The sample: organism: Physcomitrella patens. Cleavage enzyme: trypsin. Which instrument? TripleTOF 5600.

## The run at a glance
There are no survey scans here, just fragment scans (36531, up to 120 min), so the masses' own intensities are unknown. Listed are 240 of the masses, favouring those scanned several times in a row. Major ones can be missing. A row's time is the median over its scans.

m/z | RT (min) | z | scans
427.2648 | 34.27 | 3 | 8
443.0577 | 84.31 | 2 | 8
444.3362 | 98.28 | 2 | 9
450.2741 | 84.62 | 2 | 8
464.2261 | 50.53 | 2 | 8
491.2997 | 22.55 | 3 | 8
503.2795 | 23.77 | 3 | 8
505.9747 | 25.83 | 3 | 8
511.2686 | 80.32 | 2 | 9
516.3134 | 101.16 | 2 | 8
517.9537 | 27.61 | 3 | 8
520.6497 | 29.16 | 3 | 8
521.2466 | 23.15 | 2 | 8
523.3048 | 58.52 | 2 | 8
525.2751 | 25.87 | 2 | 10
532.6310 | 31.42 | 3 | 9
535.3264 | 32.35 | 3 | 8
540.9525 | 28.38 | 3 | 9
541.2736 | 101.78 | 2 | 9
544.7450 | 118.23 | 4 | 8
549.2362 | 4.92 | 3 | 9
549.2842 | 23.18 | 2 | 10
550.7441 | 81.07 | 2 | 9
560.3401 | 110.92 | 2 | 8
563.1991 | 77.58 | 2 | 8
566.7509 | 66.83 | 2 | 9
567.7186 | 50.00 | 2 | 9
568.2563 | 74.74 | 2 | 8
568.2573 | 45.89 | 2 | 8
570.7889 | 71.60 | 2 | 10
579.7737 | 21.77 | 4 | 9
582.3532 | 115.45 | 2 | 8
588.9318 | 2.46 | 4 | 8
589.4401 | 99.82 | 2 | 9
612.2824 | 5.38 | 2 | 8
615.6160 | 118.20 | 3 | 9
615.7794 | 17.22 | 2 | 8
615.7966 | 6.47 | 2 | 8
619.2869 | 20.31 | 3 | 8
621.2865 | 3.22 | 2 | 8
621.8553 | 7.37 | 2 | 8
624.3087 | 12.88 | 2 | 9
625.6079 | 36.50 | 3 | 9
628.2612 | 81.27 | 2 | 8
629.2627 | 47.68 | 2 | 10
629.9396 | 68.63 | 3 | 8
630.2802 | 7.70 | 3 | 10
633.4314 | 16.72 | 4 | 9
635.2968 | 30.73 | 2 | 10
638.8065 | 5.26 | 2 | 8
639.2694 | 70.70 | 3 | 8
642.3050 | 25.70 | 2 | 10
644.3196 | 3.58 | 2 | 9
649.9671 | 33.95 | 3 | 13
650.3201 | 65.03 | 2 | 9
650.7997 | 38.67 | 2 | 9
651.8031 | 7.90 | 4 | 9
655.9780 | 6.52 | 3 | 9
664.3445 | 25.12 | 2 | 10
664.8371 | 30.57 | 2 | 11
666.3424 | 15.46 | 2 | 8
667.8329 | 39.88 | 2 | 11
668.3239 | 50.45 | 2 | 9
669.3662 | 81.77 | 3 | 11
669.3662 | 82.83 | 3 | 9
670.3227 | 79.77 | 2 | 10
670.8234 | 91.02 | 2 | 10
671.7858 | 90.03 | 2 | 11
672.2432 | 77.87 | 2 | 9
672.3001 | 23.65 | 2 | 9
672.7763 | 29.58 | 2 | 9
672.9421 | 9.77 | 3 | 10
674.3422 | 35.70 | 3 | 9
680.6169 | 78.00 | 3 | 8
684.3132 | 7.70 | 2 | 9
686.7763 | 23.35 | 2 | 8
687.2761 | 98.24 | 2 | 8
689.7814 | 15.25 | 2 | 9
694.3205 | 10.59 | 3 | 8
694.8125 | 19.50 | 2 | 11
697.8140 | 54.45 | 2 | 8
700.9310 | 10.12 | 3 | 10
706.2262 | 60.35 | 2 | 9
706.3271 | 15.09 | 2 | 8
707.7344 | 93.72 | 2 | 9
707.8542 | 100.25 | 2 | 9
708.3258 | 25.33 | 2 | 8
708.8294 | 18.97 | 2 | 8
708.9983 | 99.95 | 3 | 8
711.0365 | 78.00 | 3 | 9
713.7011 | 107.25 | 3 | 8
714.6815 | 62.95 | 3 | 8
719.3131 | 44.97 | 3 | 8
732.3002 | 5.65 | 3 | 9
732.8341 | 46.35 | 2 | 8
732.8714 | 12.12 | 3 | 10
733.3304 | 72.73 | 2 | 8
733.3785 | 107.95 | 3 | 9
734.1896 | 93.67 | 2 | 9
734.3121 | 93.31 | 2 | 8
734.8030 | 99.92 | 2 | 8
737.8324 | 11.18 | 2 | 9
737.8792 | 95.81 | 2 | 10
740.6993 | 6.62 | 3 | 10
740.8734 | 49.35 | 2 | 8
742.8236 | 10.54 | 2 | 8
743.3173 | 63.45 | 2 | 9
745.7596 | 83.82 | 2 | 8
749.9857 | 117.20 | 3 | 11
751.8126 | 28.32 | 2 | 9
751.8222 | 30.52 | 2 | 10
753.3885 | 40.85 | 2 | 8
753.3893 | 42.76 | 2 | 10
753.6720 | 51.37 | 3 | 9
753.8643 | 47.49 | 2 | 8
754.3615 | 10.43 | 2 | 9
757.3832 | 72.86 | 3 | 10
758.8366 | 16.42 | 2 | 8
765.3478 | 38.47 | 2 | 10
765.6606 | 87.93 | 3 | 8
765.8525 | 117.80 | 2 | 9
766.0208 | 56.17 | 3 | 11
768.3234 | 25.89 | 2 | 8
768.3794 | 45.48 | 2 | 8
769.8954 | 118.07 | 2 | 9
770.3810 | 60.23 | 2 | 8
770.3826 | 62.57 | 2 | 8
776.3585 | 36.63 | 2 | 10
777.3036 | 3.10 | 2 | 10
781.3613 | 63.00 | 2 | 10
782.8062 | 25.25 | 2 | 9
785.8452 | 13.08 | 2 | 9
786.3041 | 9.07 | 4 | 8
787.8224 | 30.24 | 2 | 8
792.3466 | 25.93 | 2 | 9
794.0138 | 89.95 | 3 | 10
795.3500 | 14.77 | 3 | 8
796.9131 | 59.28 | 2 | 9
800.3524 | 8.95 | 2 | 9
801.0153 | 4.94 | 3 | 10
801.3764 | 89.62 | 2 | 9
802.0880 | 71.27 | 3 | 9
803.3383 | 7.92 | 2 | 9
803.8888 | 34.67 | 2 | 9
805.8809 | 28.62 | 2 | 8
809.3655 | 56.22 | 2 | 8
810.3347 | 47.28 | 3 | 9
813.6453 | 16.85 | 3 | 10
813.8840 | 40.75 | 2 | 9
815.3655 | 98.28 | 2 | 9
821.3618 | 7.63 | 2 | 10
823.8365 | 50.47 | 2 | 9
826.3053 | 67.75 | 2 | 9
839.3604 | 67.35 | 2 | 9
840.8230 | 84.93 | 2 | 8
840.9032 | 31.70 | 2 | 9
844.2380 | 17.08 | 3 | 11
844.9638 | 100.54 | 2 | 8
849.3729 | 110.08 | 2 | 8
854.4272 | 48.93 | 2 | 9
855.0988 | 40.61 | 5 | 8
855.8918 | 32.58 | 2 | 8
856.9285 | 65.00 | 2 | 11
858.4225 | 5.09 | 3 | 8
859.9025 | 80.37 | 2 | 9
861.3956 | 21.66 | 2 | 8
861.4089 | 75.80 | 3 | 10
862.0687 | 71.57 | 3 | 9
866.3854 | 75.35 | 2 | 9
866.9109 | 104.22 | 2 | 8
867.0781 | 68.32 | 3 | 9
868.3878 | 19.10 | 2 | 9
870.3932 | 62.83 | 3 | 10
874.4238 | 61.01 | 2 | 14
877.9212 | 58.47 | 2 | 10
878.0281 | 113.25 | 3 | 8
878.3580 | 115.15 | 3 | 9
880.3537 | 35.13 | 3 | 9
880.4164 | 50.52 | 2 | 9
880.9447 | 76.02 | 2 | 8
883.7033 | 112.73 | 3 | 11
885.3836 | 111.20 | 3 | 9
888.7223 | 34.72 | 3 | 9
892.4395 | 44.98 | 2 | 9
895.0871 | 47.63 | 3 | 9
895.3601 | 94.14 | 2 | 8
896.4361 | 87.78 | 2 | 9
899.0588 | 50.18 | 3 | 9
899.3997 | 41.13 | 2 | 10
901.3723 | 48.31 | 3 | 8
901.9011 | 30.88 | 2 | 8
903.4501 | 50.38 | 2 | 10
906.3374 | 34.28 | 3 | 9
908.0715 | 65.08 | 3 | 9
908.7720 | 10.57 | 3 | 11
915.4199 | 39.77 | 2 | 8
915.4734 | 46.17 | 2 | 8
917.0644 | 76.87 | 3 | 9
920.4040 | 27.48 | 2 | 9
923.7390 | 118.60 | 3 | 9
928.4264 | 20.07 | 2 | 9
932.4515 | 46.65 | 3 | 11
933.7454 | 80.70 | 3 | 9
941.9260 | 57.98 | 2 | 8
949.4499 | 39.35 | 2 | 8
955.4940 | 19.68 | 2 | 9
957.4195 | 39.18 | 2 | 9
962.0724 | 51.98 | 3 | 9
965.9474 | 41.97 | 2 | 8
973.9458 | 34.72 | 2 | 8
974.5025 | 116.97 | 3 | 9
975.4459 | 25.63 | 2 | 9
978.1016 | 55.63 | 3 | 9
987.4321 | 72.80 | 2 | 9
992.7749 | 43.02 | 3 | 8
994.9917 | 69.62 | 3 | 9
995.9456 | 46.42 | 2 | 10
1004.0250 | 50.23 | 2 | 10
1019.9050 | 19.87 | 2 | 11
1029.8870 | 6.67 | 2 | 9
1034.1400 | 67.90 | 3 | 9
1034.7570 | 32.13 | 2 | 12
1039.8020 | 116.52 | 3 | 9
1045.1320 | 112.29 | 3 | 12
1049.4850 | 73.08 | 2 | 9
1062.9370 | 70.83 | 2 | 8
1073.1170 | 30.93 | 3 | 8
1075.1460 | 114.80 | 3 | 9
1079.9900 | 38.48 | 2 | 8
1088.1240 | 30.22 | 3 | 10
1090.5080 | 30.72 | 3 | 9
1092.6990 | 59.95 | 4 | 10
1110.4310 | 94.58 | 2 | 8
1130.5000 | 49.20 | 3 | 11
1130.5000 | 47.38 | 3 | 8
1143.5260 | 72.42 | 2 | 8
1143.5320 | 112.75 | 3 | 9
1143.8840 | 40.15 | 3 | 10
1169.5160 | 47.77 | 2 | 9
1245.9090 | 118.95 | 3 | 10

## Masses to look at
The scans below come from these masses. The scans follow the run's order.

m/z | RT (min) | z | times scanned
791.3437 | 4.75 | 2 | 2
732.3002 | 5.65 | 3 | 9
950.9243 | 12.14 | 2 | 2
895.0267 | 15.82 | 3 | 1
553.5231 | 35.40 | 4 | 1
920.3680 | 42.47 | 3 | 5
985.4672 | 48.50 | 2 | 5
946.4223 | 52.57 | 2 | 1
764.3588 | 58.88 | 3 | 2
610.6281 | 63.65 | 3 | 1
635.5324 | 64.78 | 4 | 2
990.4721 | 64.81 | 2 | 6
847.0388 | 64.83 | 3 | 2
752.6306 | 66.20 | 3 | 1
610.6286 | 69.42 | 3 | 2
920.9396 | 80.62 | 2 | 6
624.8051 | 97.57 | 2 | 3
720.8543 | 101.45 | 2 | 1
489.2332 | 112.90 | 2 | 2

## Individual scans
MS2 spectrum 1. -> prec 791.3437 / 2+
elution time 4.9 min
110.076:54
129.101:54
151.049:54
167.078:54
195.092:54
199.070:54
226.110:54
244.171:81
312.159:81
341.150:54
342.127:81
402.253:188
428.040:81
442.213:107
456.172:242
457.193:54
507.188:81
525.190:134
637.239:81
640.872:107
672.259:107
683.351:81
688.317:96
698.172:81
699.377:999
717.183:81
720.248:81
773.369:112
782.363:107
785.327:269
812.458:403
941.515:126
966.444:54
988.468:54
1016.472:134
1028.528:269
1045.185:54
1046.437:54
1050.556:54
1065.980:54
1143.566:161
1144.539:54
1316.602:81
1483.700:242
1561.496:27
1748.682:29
Sequence: S(ph)VGDDSELPAEGVAR, 90%
Fragment annotation:
  699.377 y7
  812.458 y8
  785.327 b8-H3PO4
  1028.528 y10
  456.172 b5-H3PO4
  402.253 y4
  1143.566 y11
  941.515 y9
  672.259 b7-H3PO4
  341.150 b4-H3PO4

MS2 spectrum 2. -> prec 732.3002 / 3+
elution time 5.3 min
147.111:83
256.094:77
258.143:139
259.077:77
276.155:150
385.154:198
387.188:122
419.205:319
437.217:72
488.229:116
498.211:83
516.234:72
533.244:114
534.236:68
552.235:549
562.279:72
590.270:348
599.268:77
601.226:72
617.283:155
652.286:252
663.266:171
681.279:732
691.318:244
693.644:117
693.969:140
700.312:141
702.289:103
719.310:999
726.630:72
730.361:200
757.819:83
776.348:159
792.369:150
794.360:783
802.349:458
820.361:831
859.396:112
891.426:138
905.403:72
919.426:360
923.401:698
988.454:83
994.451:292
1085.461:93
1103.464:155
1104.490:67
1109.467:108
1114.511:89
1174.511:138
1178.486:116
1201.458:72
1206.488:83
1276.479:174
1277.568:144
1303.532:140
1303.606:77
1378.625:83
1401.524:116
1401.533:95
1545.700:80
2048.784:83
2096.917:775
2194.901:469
Sequence: RFDNGETVS(ph)DAELEM(ox)EEK, 99%
Fragment annotation:
  719.310 b6
  820.361 b7
  794.360 y6
  681.279 y5
  923.401 y7
  552.235 y4
  2194.901 p
  802.349 b7-H2O
  919.426 b8
  590.270 b5
  419.205 b3
  994.451 y8
  652.286 b12-H3PO4++
  691.318 a6
  730.361 y6-CH4SO
  1276.479 y10
  663.266 y5-H2O
  776.348 y6-H2O
  1103.464 b10-H3PO4
  276.155 y2
  792.369 a7
  1277.568 y11-H3PO4
  1303.532 b12-H3PO4
  258.143 y2-H2O
  1174.511 b11-H3PO4
  387.188 y3-H2O
  1178.486 y10-H3PO4
  533.244 b4
  1109.467 y9
  702.289 b6-NH3
  1401.533 b12
  988.454 b9-H3PO4
  147.111 y1
  2048.784 b17
  757.819 b13++
  1378.625 y12-H3PO4
  1545.700 b14-H3PO4
  1201.458 b10
  601.226 b10++
  726.630 p-NH3+++
  905.403 y7-H2O

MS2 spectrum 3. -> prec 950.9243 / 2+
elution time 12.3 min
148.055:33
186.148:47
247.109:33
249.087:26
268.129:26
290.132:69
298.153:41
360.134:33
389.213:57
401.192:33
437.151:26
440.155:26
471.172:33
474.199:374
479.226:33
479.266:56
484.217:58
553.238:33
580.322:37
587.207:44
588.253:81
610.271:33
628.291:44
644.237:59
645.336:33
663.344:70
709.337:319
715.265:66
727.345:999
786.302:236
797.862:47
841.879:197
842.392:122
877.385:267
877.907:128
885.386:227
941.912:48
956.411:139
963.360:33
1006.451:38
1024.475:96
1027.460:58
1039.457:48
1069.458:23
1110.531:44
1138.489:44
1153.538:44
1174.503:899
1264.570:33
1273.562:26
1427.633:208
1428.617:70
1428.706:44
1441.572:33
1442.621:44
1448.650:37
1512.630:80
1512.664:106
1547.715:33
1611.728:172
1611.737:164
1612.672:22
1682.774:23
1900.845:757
Sequence: M(ox)TPQPGVPAEEC(cam)GAAVAAE, 99%
Fragment annotation:
  727.345 b7
  1174.503 y12
  1900.845 p
  474.199 b4
  709.337 b7-H2O
  877.385 y9
  1427.633 y15
  1611.728 b16
  1024.475 b10
  1512.630 b15
  663.344 b7-CH4SO
  290.132 y3
  644.237 PAEEC(cam)G internal
  941.912 p-H2O++
  1153.538 b11
  1006.451 b10-H2O
  1448.650 b15-CH4SO
  360.134 C(cam)GAA internal
  553.238 b5-H2O
  610.271 b6-H2O
  1547.715 b16-CH4SO
  249.087 b2
  1273.562 y13
  1682.774 b17

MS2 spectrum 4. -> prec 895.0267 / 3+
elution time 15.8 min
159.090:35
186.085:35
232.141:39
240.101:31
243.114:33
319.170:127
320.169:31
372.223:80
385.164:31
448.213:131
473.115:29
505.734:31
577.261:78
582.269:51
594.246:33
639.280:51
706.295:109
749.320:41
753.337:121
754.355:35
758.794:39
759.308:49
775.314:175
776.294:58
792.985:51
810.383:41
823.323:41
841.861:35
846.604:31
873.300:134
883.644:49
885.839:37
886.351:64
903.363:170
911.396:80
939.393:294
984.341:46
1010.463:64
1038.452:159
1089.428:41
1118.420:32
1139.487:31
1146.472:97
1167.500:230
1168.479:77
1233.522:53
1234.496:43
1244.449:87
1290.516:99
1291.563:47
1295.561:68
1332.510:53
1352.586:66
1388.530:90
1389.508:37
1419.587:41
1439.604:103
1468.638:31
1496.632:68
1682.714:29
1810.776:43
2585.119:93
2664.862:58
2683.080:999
Sequence: YRDFGNGEVEQGSGWQS(ph)EEESGR, 99%
Fragment annotation:
  939.393 b8
  1167.500 b10
  775.314 y7-H3PO4
  903.363 y8-H3PO4
  1038.452 b9
  873.300 y7
  448.213 y4
  319.170 y3
  753.337 b6
  706.295 y6
  1439.604 b13
  1290.516 y12-H3PO4
  1146.472 y10-H3PO4
  1388.530 y12
  1244.449 y10
  911.396 a8
  577.261 y5
  1295.561 b11
  1496.632 b14
  1352.586 b12
  1010.463 a9
  1233.522 y11-H3PO4
  582.269 b4
  639.280 b5
  984.341 y8-NH3
  1810.776 b16
  823.323 y14++
  232.141 y2
  758.794 y13++
  841.861 b15++
  159.090 immonium W
  186.085 QG internal
  1118.420 b19++
  320.169 b2
  1468.638 a14
  1682.714 b15

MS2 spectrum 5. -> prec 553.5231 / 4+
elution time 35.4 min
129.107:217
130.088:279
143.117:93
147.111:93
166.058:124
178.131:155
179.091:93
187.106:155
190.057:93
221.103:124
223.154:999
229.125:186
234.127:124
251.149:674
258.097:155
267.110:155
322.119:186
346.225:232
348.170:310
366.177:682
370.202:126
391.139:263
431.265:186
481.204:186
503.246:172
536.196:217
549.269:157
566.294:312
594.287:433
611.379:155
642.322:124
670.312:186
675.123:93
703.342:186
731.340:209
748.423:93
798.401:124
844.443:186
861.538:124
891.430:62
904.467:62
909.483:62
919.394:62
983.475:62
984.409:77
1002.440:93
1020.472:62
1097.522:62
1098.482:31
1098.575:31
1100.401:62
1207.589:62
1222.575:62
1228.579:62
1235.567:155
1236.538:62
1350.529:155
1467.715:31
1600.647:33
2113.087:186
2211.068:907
Sequence: HIDVEHLS(ph)SHDIHHLLTK, 50%; alternatively HIDVEHLSS(ph)HDIHHLLTK, 45%
Fragment annotation, assuming the first:
  223.154 a2
  2211.068 p
  366.177 b3
  251.149 b2
  594.287 b5
  566.294 a5
  348.170 b3-H2O
  130.088 y1-NH3
  731.340 b6
  431.265 y7++
  481.204 DVEH internal
  844.443 b7
  549.269 p-NH3++++
  267.110 EH internal
  611.379 y5
  1350.529 b11
  861.538 y7
  147.111 y1
  1098.482 b9

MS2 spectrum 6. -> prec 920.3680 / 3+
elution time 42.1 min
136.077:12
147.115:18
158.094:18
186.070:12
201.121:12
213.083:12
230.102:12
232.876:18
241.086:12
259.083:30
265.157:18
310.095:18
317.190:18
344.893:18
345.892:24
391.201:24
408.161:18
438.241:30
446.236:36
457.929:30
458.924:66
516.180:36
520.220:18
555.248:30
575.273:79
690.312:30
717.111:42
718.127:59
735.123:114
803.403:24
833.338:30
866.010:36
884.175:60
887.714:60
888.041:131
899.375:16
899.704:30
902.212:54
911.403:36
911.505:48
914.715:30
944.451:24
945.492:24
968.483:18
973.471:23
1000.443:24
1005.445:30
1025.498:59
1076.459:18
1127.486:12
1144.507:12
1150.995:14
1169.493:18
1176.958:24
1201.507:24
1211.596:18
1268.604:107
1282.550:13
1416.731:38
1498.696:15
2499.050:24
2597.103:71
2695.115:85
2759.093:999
Sequence: YPM(ox)EDM(ox)DESDFIRQS(ph)LDEEAAR, 80%; alternatively YPM(ox)EDM(ox)DES(ph)DFIRQSLDEEAAR, 10%
Fragment annotation, assuming the first:
  2759.093 p
  575.273 y5
  887.714 p-H3PO4+++
  1416.731 y12-H3PO4
  446.236 y4
  866.010 y21+++
  690.312 y6
  1005.445 y17-H3PO4++
  803.403 y7
  158.094 y1-NH3
  317.190 y3
  408.161 b3
  136.077 immonium Y
  1127.486 y19-H3PO4++

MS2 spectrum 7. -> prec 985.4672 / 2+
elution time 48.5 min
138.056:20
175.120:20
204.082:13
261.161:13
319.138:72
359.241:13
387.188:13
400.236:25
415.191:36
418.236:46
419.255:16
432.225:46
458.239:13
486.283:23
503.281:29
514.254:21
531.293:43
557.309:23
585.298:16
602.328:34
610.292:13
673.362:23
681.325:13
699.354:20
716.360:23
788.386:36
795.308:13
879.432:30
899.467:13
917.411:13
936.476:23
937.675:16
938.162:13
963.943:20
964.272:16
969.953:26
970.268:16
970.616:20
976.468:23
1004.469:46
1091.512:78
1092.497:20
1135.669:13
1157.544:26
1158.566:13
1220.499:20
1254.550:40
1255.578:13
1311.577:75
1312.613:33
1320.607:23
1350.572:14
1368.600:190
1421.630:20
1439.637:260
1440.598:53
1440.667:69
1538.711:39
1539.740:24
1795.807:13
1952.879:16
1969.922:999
Sequence: GNFLVAGGYSSEDANEAIR, 99%
Fragment annotation:
  1969.922 p
  1439.637 y14
  1368.600 b14
  1091.512 y10
  1311.577 y12
  319.138 b3
  432.225 b4
  1004.469 y9
  531.293 b5
  1254.550 y11
  1538.711 y15
  415.191 b4-NH3
  788.386 y7
  602.328 b6
  879.432 b9
  976.468 p-H2O++
  716.360 b8
  673.362 y6
  1421.630 y14-H2O
  175.120 y1
  699.354 b8-NH3
  585.298 b6-NH3
  1350.572 b14-H2O
  261.161 FL internal
  359.241 y3
  1795.807 b18

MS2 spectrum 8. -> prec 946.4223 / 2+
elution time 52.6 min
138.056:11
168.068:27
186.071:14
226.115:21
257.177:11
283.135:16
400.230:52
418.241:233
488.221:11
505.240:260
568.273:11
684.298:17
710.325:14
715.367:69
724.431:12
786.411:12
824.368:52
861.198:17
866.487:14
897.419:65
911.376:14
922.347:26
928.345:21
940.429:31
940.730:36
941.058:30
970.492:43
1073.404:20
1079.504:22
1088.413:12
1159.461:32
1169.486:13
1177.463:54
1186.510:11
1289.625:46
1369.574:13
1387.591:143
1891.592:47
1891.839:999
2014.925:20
Sequence: FSPHTNS(ph)APSAPLPQGGF, 70%; alternatively FS(ph)PHTNSAPSAPLPQGGF, 15%
Fragment annotation, assuming the first:
  505.240 y5
  1387.591 b13
  715.367 y7
  897.419 p-H3PO4++
  1177.463 b11
  824.368 b8-H3PO4
  1289.625 b13-H3PO4
  970.492 y10
  1159.461 b11-H2O
  922.347 b8
  1079.504 b11-H3PO4
  684.298 b6
  1369.574 b13-H2O
  786.411 y8
  1088.413 b10-H2O
  488.221 y5-NH3

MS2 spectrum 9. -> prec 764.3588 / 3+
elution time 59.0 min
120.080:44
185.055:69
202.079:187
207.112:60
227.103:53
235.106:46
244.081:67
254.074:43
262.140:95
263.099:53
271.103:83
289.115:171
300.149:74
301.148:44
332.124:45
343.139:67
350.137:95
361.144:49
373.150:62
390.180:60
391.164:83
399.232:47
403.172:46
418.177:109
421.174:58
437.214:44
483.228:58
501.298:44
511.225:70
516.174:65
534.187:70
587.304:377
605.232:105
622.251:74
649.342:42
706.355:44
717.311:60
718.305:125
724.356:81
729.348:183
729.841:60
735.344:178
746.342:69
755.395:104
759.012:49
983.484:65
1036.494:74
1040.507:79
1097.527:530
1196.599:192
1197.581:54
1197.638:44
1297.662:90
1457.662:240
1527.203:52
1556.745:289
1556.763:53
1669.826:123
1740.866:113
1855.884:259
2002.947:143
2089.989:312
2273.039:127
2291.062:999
Sequence: SNSFDAIVC(cam)TVGGGTTHPEVDK, 99%
Fragment annotation:
  2291.062 p
  1097.527 y11
  587.304 y5
  2089.989 y20
  1556.745 y15
  1855.884 y18
  1457.662 y14
  1196.599 y12
  202.079 b2
  729.348 y14++
  735.344 b7
  289.115 b3
  2002.947 y19
  718.305 b7-NH3
  1669.826 y16
  1740.866 y17
  418.177 b4-H2O
  605.232 b6-NH3
  262.140 y2
  350.137 SFD internal
  1297.662 y13
  271.103 b3-H2O
  724.356 y6
  1040.507 y10
  1036.494 y20-H2O++
  622.251 b6
  534.187 b5-NH3
  185.055 b2-NH3
  983.484 y9
  207.112 SF-CO internal
  717.311 b7-H2O
  483.228 y9-H2O++
  421.174 SFDA internal
  227.103 PE internal
  235.106 SF internal
  332.124 SFD-H2O internal
  120.080 immonium F
  437.214 TTHP internal
  706.355 y6-H2O

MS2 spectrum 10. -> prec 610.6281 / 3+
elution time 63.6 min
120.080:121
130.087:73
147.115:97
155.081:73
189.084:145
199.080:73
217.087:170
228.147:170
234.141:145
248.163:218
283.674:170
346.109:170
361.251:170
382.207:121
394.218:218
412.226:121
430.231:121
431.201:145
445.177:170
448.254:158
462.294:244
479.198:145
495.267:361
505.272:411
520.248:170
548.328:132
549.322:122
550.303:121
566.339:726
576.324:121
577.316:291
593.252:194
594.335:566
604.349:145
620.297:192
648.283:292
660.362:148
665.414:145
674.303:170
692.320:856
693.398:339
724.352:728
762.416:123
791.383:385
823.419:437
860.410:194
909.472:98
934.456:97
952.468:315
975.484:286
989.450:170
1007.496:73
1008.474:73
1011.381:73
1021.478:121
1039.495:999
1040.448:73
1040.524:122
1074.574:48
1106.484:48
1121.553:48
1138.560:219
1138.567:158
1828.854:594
Sequence: RAPS(ph)TVVSEVM(ox)DTITK, 85%; alternatively RAPST(ph)VVSEVM(ox)DTITK, 10%
Fragment annotation, assuming the first:
  1039.495 y9
  692.320 b6
  724.352 y6
  594.335 b6-H3PO4
  823.419 y7
  791.383 b7
  495.267 b5-H3PO4
  693.398 b7-H3PO4
  952.468 y8
  577.316 y5
  462.294 y4
  248.163 y2
  394.218 b4-H3PO4
  593.252 b5
  860.410 b8-H2O
  520.248 y9++
  228.147 b2
  361.251 y3
  674.303 b6-H2O
  989.450 b9-H2O
  1138.567 y10
  660.362 y6-CH4SO
  431.201 b8-NH3++
  1021.478 y9-H2O
  909.472 b9-H3PO4
  147.115 y1
  934.456 y8-H2O
  130.087 y1-NH3
  1074.574 y10-CH4SO
  1121.553 y10-NH3

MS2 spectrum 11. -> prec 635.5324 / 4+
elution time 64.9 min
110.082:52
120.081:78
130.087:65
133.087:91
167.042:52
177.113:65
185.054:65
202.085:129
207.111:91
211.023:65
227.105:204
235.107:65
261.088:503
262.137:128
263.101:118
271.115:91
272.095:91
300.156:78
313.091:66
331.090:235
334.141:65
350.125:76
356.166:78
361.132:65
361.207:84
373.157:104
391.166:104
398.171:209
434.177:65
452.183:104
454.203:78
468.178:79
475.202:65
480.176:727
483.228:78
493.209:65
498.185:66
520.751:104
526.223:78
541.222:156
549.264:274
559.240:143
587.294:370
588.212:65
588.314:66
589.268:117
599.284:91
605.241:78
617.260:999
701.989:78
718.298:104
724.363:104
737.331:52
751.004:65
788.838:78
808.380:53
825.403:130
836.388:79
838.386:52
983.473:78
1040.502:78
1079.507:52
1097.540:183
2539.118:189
Compared with scan 9, this peptide measures about 248.05 Da heavier. The peaks in common include scan 9's b2, y2, y5, y6, y9, y10 and y11.
Sequence: SNSFDAIVC(gsh)TVGGGTTHPEVDK, 80%
Fragment annotation:
  587.294 y5
  549.264 y11++
  2539.118 p
  1097.540 y11
  825.403 y7
  202.085 b2
  262.137 y2
  520.751 y10++
  718.298 b7-NH3
  724.363 y6
  361.207 y3
  1040.502 y10
  120.081 immonium F
  300.156 DAI internal
  701.989 y18+++
  983.473 y9
  130.087 y1-NH3
  185.054 b2-NH3
  334.141 FDA internal
  751.004 y19+++
  808.380 y7-NH3
  1079.507 y11-H2O

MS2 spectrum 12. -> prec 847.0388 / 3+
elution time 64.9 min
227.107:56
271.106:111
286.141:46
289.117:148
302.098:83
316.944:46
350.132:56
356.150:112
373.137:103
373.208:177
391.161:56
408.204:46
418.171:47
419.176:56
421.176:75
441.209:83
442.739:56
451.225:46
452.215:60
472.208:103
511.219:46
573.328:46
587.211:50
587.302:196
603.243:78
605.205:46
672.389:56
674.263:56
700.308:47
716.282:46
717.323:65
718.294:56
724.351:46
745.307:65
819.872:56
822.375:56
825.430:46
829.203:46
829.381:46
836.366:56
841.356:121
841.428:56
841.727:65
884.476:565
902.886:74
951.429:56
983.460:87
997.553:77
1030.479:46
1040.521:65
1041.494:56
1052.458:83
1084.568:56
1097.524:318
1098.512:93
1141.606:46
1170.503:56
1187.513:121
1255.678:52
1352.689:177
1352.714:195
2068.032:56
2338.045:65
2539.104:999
Sequence: SNSFDAIVC(gsh)TVGGGTTHPEVDK, 35%
Fragment annotation:
  2539.104 p
  1097.524 y11
  587.302 y5
  289.117 b3
  841.356 p-NH3+++
  271.106 b3-H2O
  983.460 y9
  1052.458 y18++
  902.886 y15++
  2338.045 y20
  717.323 b7-H2O
  1040.521 y10
  718.294 b7-NH3
  350.132 SFD internal
  418.171 b4-H2O
  724.351 y6

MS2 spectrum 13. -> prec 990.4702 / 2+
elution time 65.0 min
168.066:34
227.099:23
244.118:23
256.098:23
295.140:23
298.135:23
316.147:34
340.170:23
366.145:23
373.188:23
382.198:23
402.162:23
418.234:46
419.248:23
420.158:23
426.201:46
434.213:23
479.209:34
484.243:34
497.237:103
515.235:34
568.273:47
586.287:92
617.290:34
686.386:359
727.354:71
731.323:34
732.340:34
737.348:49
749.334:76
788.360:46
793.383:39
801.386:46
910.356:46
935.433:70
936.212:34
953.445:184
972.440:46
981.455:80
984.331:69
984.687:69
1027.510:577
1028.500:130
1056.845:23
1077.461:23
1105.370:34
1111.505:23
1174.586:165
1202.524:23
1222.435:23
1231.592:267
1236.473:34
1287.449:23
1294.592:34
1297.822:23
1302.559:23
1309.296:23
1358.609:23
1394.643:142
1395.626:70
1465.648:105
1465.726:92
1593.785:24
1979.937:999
Sequence: SIDAGAAYGFPEDPETIAR, 90%
Fragment annotation:
  1979.937 p
  1027.510 y9
  686.386 y6
  1231.592 y11
  953.445 b10
  1174.586 y10
  1394.643 y12
  497.237 b6-H2O
  586.287 b7
  981.455 p-H2O++
  749.334 b8
  935.433 b10-H2O
  568.273 b7-H2O
  426.201 b5-H2O
  788.360 b9-H2O
  316.147 b3
  731.323 b8-H2O
  1593.785 y15
  298.135 b3-H2O

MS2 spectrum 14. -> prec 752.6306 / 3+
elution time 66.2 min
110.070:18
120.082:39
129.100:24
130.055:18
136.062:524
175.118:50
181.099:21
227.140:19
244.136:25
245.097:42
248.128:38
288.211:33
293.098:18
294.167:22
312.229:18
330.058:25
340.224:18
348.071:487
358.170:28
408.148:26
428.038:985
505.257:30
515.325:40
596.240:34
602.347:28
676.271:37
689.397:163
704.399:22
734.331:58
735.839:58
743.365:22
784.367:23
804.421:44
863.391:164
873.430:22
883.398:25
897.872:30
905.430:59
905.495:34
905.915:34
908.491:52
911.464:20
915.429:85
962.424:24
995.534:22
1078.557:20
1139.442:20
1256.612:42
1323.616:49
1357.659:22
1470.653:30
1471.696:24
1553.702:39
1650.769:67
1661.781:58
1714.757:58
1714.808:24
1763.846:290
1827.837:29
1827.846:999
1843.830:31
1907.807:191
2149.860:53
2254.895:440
Sequence: not identified

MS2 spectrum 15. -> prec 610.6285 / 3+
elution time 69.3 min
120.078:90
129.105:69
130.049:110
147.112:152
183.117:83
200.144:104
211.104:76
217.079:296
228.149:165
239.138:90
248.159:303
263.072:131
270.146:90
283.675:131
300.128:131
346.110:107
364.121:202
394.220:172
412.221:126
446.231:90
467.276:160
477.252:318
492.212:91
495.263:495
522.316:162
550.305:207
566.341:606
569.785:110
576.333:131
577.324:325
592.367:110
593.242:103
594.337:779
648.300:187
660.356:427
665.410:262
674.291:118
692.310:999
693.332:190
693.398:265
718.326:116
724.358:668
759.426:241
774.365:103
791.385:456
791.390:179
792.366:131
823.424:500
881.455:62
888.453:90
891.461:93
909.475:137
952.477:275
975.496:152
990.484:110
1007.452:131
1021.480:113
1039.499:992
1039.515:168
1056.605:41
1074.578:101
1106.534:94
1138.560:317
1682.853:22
Same precursor as scan 10, but 6 min later. Recurring here: scan 10's y1, y2, y5, y6, y7, y8, y9 and y10.
Sequence: RAPS(ph)TVVSEVM(ox)DTITK, 95%; alternatively RAPST(ph)VVSEVM(ox)DTITK, 5%
Fragment annotation, assuming the first:
  692.310 b6
  1039.499 y9
  594.337 b6-H3PO4
  724.358 y6
  823.424 y7
  495.263 b5-H3PO4
  791.385 b7
  660.356 y6-CH4SO
  577.324 y5
  1138.560 y10
  248.159 y2
  952.477 y8
  693.398 b7-H3PO4
  759.426 y7-CH4SO
  394.220 b4-H3PO4
  228.149 b2
  147.112 y1
  975.496 y9-CH4SO
  909.475 b9-H3PO4
  1007.452 b9
  263.072 M(ox)D internal
  412.221 y7++
  674.291 b6-H2O
  1021.480 y9-H2O
  569.785 y10++
  593.242 b5
  774.365 b7-NH3
  1106.534 b10

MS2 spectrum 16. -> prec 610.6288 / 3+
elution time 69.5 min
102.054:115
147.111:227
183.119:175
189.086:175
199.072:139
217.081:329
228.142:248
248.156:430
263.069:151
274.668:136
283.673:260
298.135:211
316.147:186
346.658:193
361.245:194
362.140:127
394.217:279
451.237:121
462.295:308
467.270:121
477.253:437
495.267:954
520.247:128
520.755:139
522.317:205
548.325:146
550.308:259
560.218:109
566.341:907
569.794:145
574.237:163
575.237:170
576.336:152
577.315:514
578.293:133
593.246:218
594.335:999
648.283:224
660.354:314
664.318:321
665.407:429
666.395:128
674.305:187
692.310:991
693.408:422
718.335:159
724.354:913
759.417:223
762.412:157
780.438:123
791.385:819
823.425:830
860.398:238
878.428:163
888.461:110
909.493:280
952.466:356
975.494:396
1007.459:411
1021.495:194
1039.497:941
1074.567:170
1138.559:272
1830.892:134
Same precursor as scan 15 and at about the same time. The peaks in common include that scan's y2, y5, y6, y7, y8, y9, y10 and y10++.
Sequence: RAPS(ph)TVVSEVM(ox)DTITK, 98%
Fragment annotation:
  594.335 b6-H3PO4
  692.310 b6
  495.267 b5-H3PO4
  1039.497 y9
  724.354 y6
  823.425 y7
  791.385 b7
  577.315 y5
  248.156 y2
  693.408 b7-H3PO4
  1007.459 b9
  975.494 y9-CH4SO
  952.466 y8
  217.081 SE internal
  664.318 a6
  660.354 y6-CH4SO
  462.295 y4
  909.493 b9-H3PO4
  394.217 b4-H3PO4
  1138.559 y10
  228.142 b2
  860.398 b8-H2O
  147.111 y1
  593.246 b5
  1021.495 y9-H2O
  361.245 y3
  346.658 b6++
  674.305 b6-H2O
  316.147 VSE internal
  189.086 SE-CO internal
  575.237 b5-H2O
  1074.567 y10-CH4SO
  878.428 b8
  263.069 M(ox)D internal
  569.794 y10++
  199.072 SE-H2O internal
  578.293 b11-H3PO4++
  520.247 y9++
  362.140 VM(ox)D internal
  780.438 b8-H3PO4
  102.054 immonium E
  888.461 y8-CH4SO

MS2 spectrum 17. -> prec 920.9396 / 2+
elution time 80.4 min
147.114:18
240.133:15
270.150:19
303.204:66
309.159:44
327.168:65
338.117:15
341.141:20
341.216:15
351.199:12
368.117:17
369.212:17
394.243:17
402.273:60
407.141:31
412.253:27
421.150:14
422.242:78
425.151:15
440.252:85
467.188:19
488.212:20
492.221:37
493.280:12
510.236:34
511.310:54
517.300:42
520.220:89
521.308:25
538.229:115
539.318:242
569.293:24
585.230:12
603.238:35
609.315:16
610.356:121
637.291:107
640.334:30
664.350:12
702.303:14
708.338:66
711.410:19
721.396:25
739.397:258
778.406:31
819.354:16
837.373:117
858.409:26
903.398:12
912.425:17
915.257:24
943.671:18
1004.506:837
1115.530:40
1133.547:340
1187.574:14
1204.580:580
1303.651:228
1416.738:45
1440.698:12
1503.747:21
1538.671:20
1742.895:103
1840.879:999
Sequence: AVS(ph)SLVAEPENFDVGVK, 95%
Fragment annotation:
  1840.879 p
  1004.506 y9
  1204.580 y11
  1133.547 y10
  739.397 b8-H3PO4
  539.318 b6-H3PO4
  1303.651 y12
  610.356 b7-H3PO4
  837.373 b8
  538.229 b5
  637.291 b6
  520.220 b5-H2O
  440.252 b5-H3PO4
  708.338 b7
  303.204 y3
  327.168 b4-H3PO4
  402.273 y4
  1416.738 y13
  517.300 y5
  1115.530 y10-H2O
  603.238 PENFD internal
  510.236 a5
  778.406 y7
  1503.747 y14
  488.212 PENF internal
  1538.671 b14
  467.188 VS(ph)SL internal
  147.114 y1
  912.425 p-NH3++
  819.354 b8-H2O
  240.133 b3-H3PO4
  338.117 b3
  425.151 b4
  1187.574 y11-NH3
  1440.698 b14-H3PO4

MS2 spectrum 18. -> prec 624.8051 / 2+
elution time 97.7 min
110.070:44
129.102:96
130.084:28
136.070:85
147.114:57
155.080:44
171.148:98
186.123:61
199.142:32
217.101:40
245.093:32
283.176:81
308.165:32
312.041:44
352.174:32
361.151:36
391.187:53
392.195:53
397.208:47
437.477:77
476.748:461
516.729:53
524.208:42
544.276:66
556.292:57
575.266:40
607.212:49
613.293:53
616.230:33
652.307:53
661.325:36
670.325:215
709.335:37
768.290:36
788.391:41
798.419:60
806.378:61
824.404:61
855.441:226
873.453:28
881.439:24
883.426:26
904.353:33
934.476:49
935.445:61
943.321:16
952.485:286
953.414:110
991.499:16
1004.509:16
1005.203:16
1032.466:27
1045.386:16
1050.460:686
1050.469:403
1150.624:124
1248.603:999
Sequence: VVPGKGS(ph)FSYK, 99%
Fragment annotation:
  1248.603 p
  476.748 y9-H3PO4++
  1050.469 y9
  952.485 y9-H3PO4
  855.441 y8-H3PO4
  670.325 y6-H3PO4
  953.414 y8
  171.148 a2
  129.102 y1-H2O
  283.176 PGK internal
  544.276 y4
  186.123 GK internal
  798.419 y7-H3PO4
  147.114 y1
  516.729 y9-H2O++
  613.293 y5-H3PO4
  397.208 y3
  155.080 PG internal
  575.266 y10++
  768.290 y6
  199.142 b2
  130.084 y1-NH3
  1032.466 y9-H2O
  1004.509 b10-H3PO4

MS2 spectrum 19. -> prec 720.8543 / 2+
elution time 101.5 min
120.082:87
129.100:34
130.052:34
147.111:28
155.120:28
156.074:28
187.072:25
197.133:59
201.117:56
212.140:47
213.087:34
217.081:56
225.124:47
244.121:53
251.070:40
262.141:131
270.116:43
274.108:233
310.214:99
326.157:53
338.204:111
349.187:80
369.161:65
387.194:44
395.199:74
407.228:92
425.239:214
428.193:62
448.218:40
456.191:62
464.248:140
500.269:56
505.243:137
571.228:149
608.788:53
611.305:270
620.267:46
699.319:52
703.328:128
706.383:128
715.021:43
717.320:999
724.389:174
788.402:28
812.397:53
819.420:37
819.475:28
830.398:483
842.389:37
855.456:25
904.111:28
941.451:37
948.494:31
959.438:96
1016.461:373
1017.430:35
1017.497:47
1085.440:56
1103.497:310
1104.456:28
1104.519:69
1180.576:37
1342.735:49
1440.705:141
Sequence: (pyro)-QLISGELPDGWDK, 99%
Fragment annotation:
  717.320 y6
  830.398 y7
  1016.461 y9
  1103.497 y10
  611.305 b6
  425.239 b4
  724.389 b7
  1440.705 p
  464.248 b5-H2O
  505.243 y4
  262.141 y2
  706.383 b7-H2O
  338.204 b3
  310.214 a3
  959.438 y8
  407.228 b4-H2O
  608.788 y11++
  812.397 y7-H2O
  699.319 y6-H2O
  225.124 b2
  620.267 y5
  448.218 y3
  941.451 y8-H2O
  129.100 y1-H2O
  213.087 PD internal
  147.111 y1
  187.072 GE internal

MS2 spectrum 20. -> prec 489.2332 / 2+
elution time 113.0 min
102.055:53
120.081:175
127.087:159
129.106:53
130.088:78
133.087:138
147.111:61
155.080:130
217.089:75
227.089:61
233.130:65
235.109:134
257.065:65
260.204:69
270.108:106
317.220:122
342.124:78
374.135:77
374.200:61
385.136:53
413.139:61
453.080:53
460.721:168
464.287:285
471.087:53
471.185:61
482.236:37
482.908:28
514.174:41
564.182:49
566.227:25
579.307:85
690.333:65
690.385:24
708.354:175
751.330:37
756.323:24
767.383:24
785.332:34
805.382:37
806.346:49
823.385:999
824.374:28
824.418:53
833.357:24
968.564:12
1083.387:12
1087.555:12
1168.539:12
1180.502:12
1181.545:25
Sequence: GPDEDFGIK, 99%
Fragment annotation:
  823.385 y7
  464.287 y4
  120.081 immonium F
  708.354 y6
  460.721 y8++
  127.087 a2
  155.080 b2
  317.220 y3
  270.108 b3
  579.307 y5
  130.088 y1-NH3
  690.333 y6-H2O
  147.111 y1
  102.055 immonium E
  806.346 y7-NH3
  514.174 b5
  805.382 y7-H2O

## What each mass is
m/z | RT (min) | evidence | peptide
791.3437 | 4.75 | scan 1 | S(ph)VGDDSELPAEGVAR
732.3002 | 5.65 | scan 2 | RFDNGETVS(ph)DAELEM(ox)EEK
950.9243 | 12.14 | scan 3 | M(ox)TPQPGVPAEEC(cam)GAAVAAE
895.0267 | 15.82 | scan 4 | YRDFGNGEVEQGSGWQS(ph)EEESGR
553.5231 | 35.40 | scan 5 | HIDVEHLS(ph)SHDIHHLLTK (site uncertain)
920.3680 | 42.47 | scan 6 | YPM(ox)EDM(ox)DESDFIRQS(ph)LDEEAAR (site uncertain)
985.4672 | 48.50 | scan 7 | GNFLVAGGYSSEDANEAIR
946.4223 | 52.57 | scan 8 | FSPHTNS(ph)APSAPLPQGGF (site uncertain)
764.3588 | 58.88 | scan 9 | SNSFDAIVC(cam)TVGGGTTHPEVDK
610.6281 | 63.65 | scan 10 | RAPS(ph)TVVSEVM(ox)DTITK (site uncertain)
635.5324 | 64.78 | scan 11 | SNSFDAIVC(gsh)TVGGGTTHPEVDK (uncertain)
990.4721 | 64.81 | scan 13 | SIDAGAAYGFPEDPETIAR
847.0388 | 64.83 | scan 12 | SNSFDAIVC(gsh)TVGGGTTHPEVDK (only a guess)
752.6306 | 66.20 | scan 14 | unlabelled
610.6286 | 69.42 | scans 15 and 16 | RAPS(ph)TVVSEVM(ox)DTITK
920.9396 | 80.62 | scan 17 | AVS(ph)SLVAEPENFDVGVK
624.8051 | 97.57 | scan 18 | VVPGKGS(ph)FSYK
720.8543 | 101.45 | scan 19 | (pyro)-QLISGELPDGWDK
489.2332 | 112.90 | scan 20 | GPDEDFGIK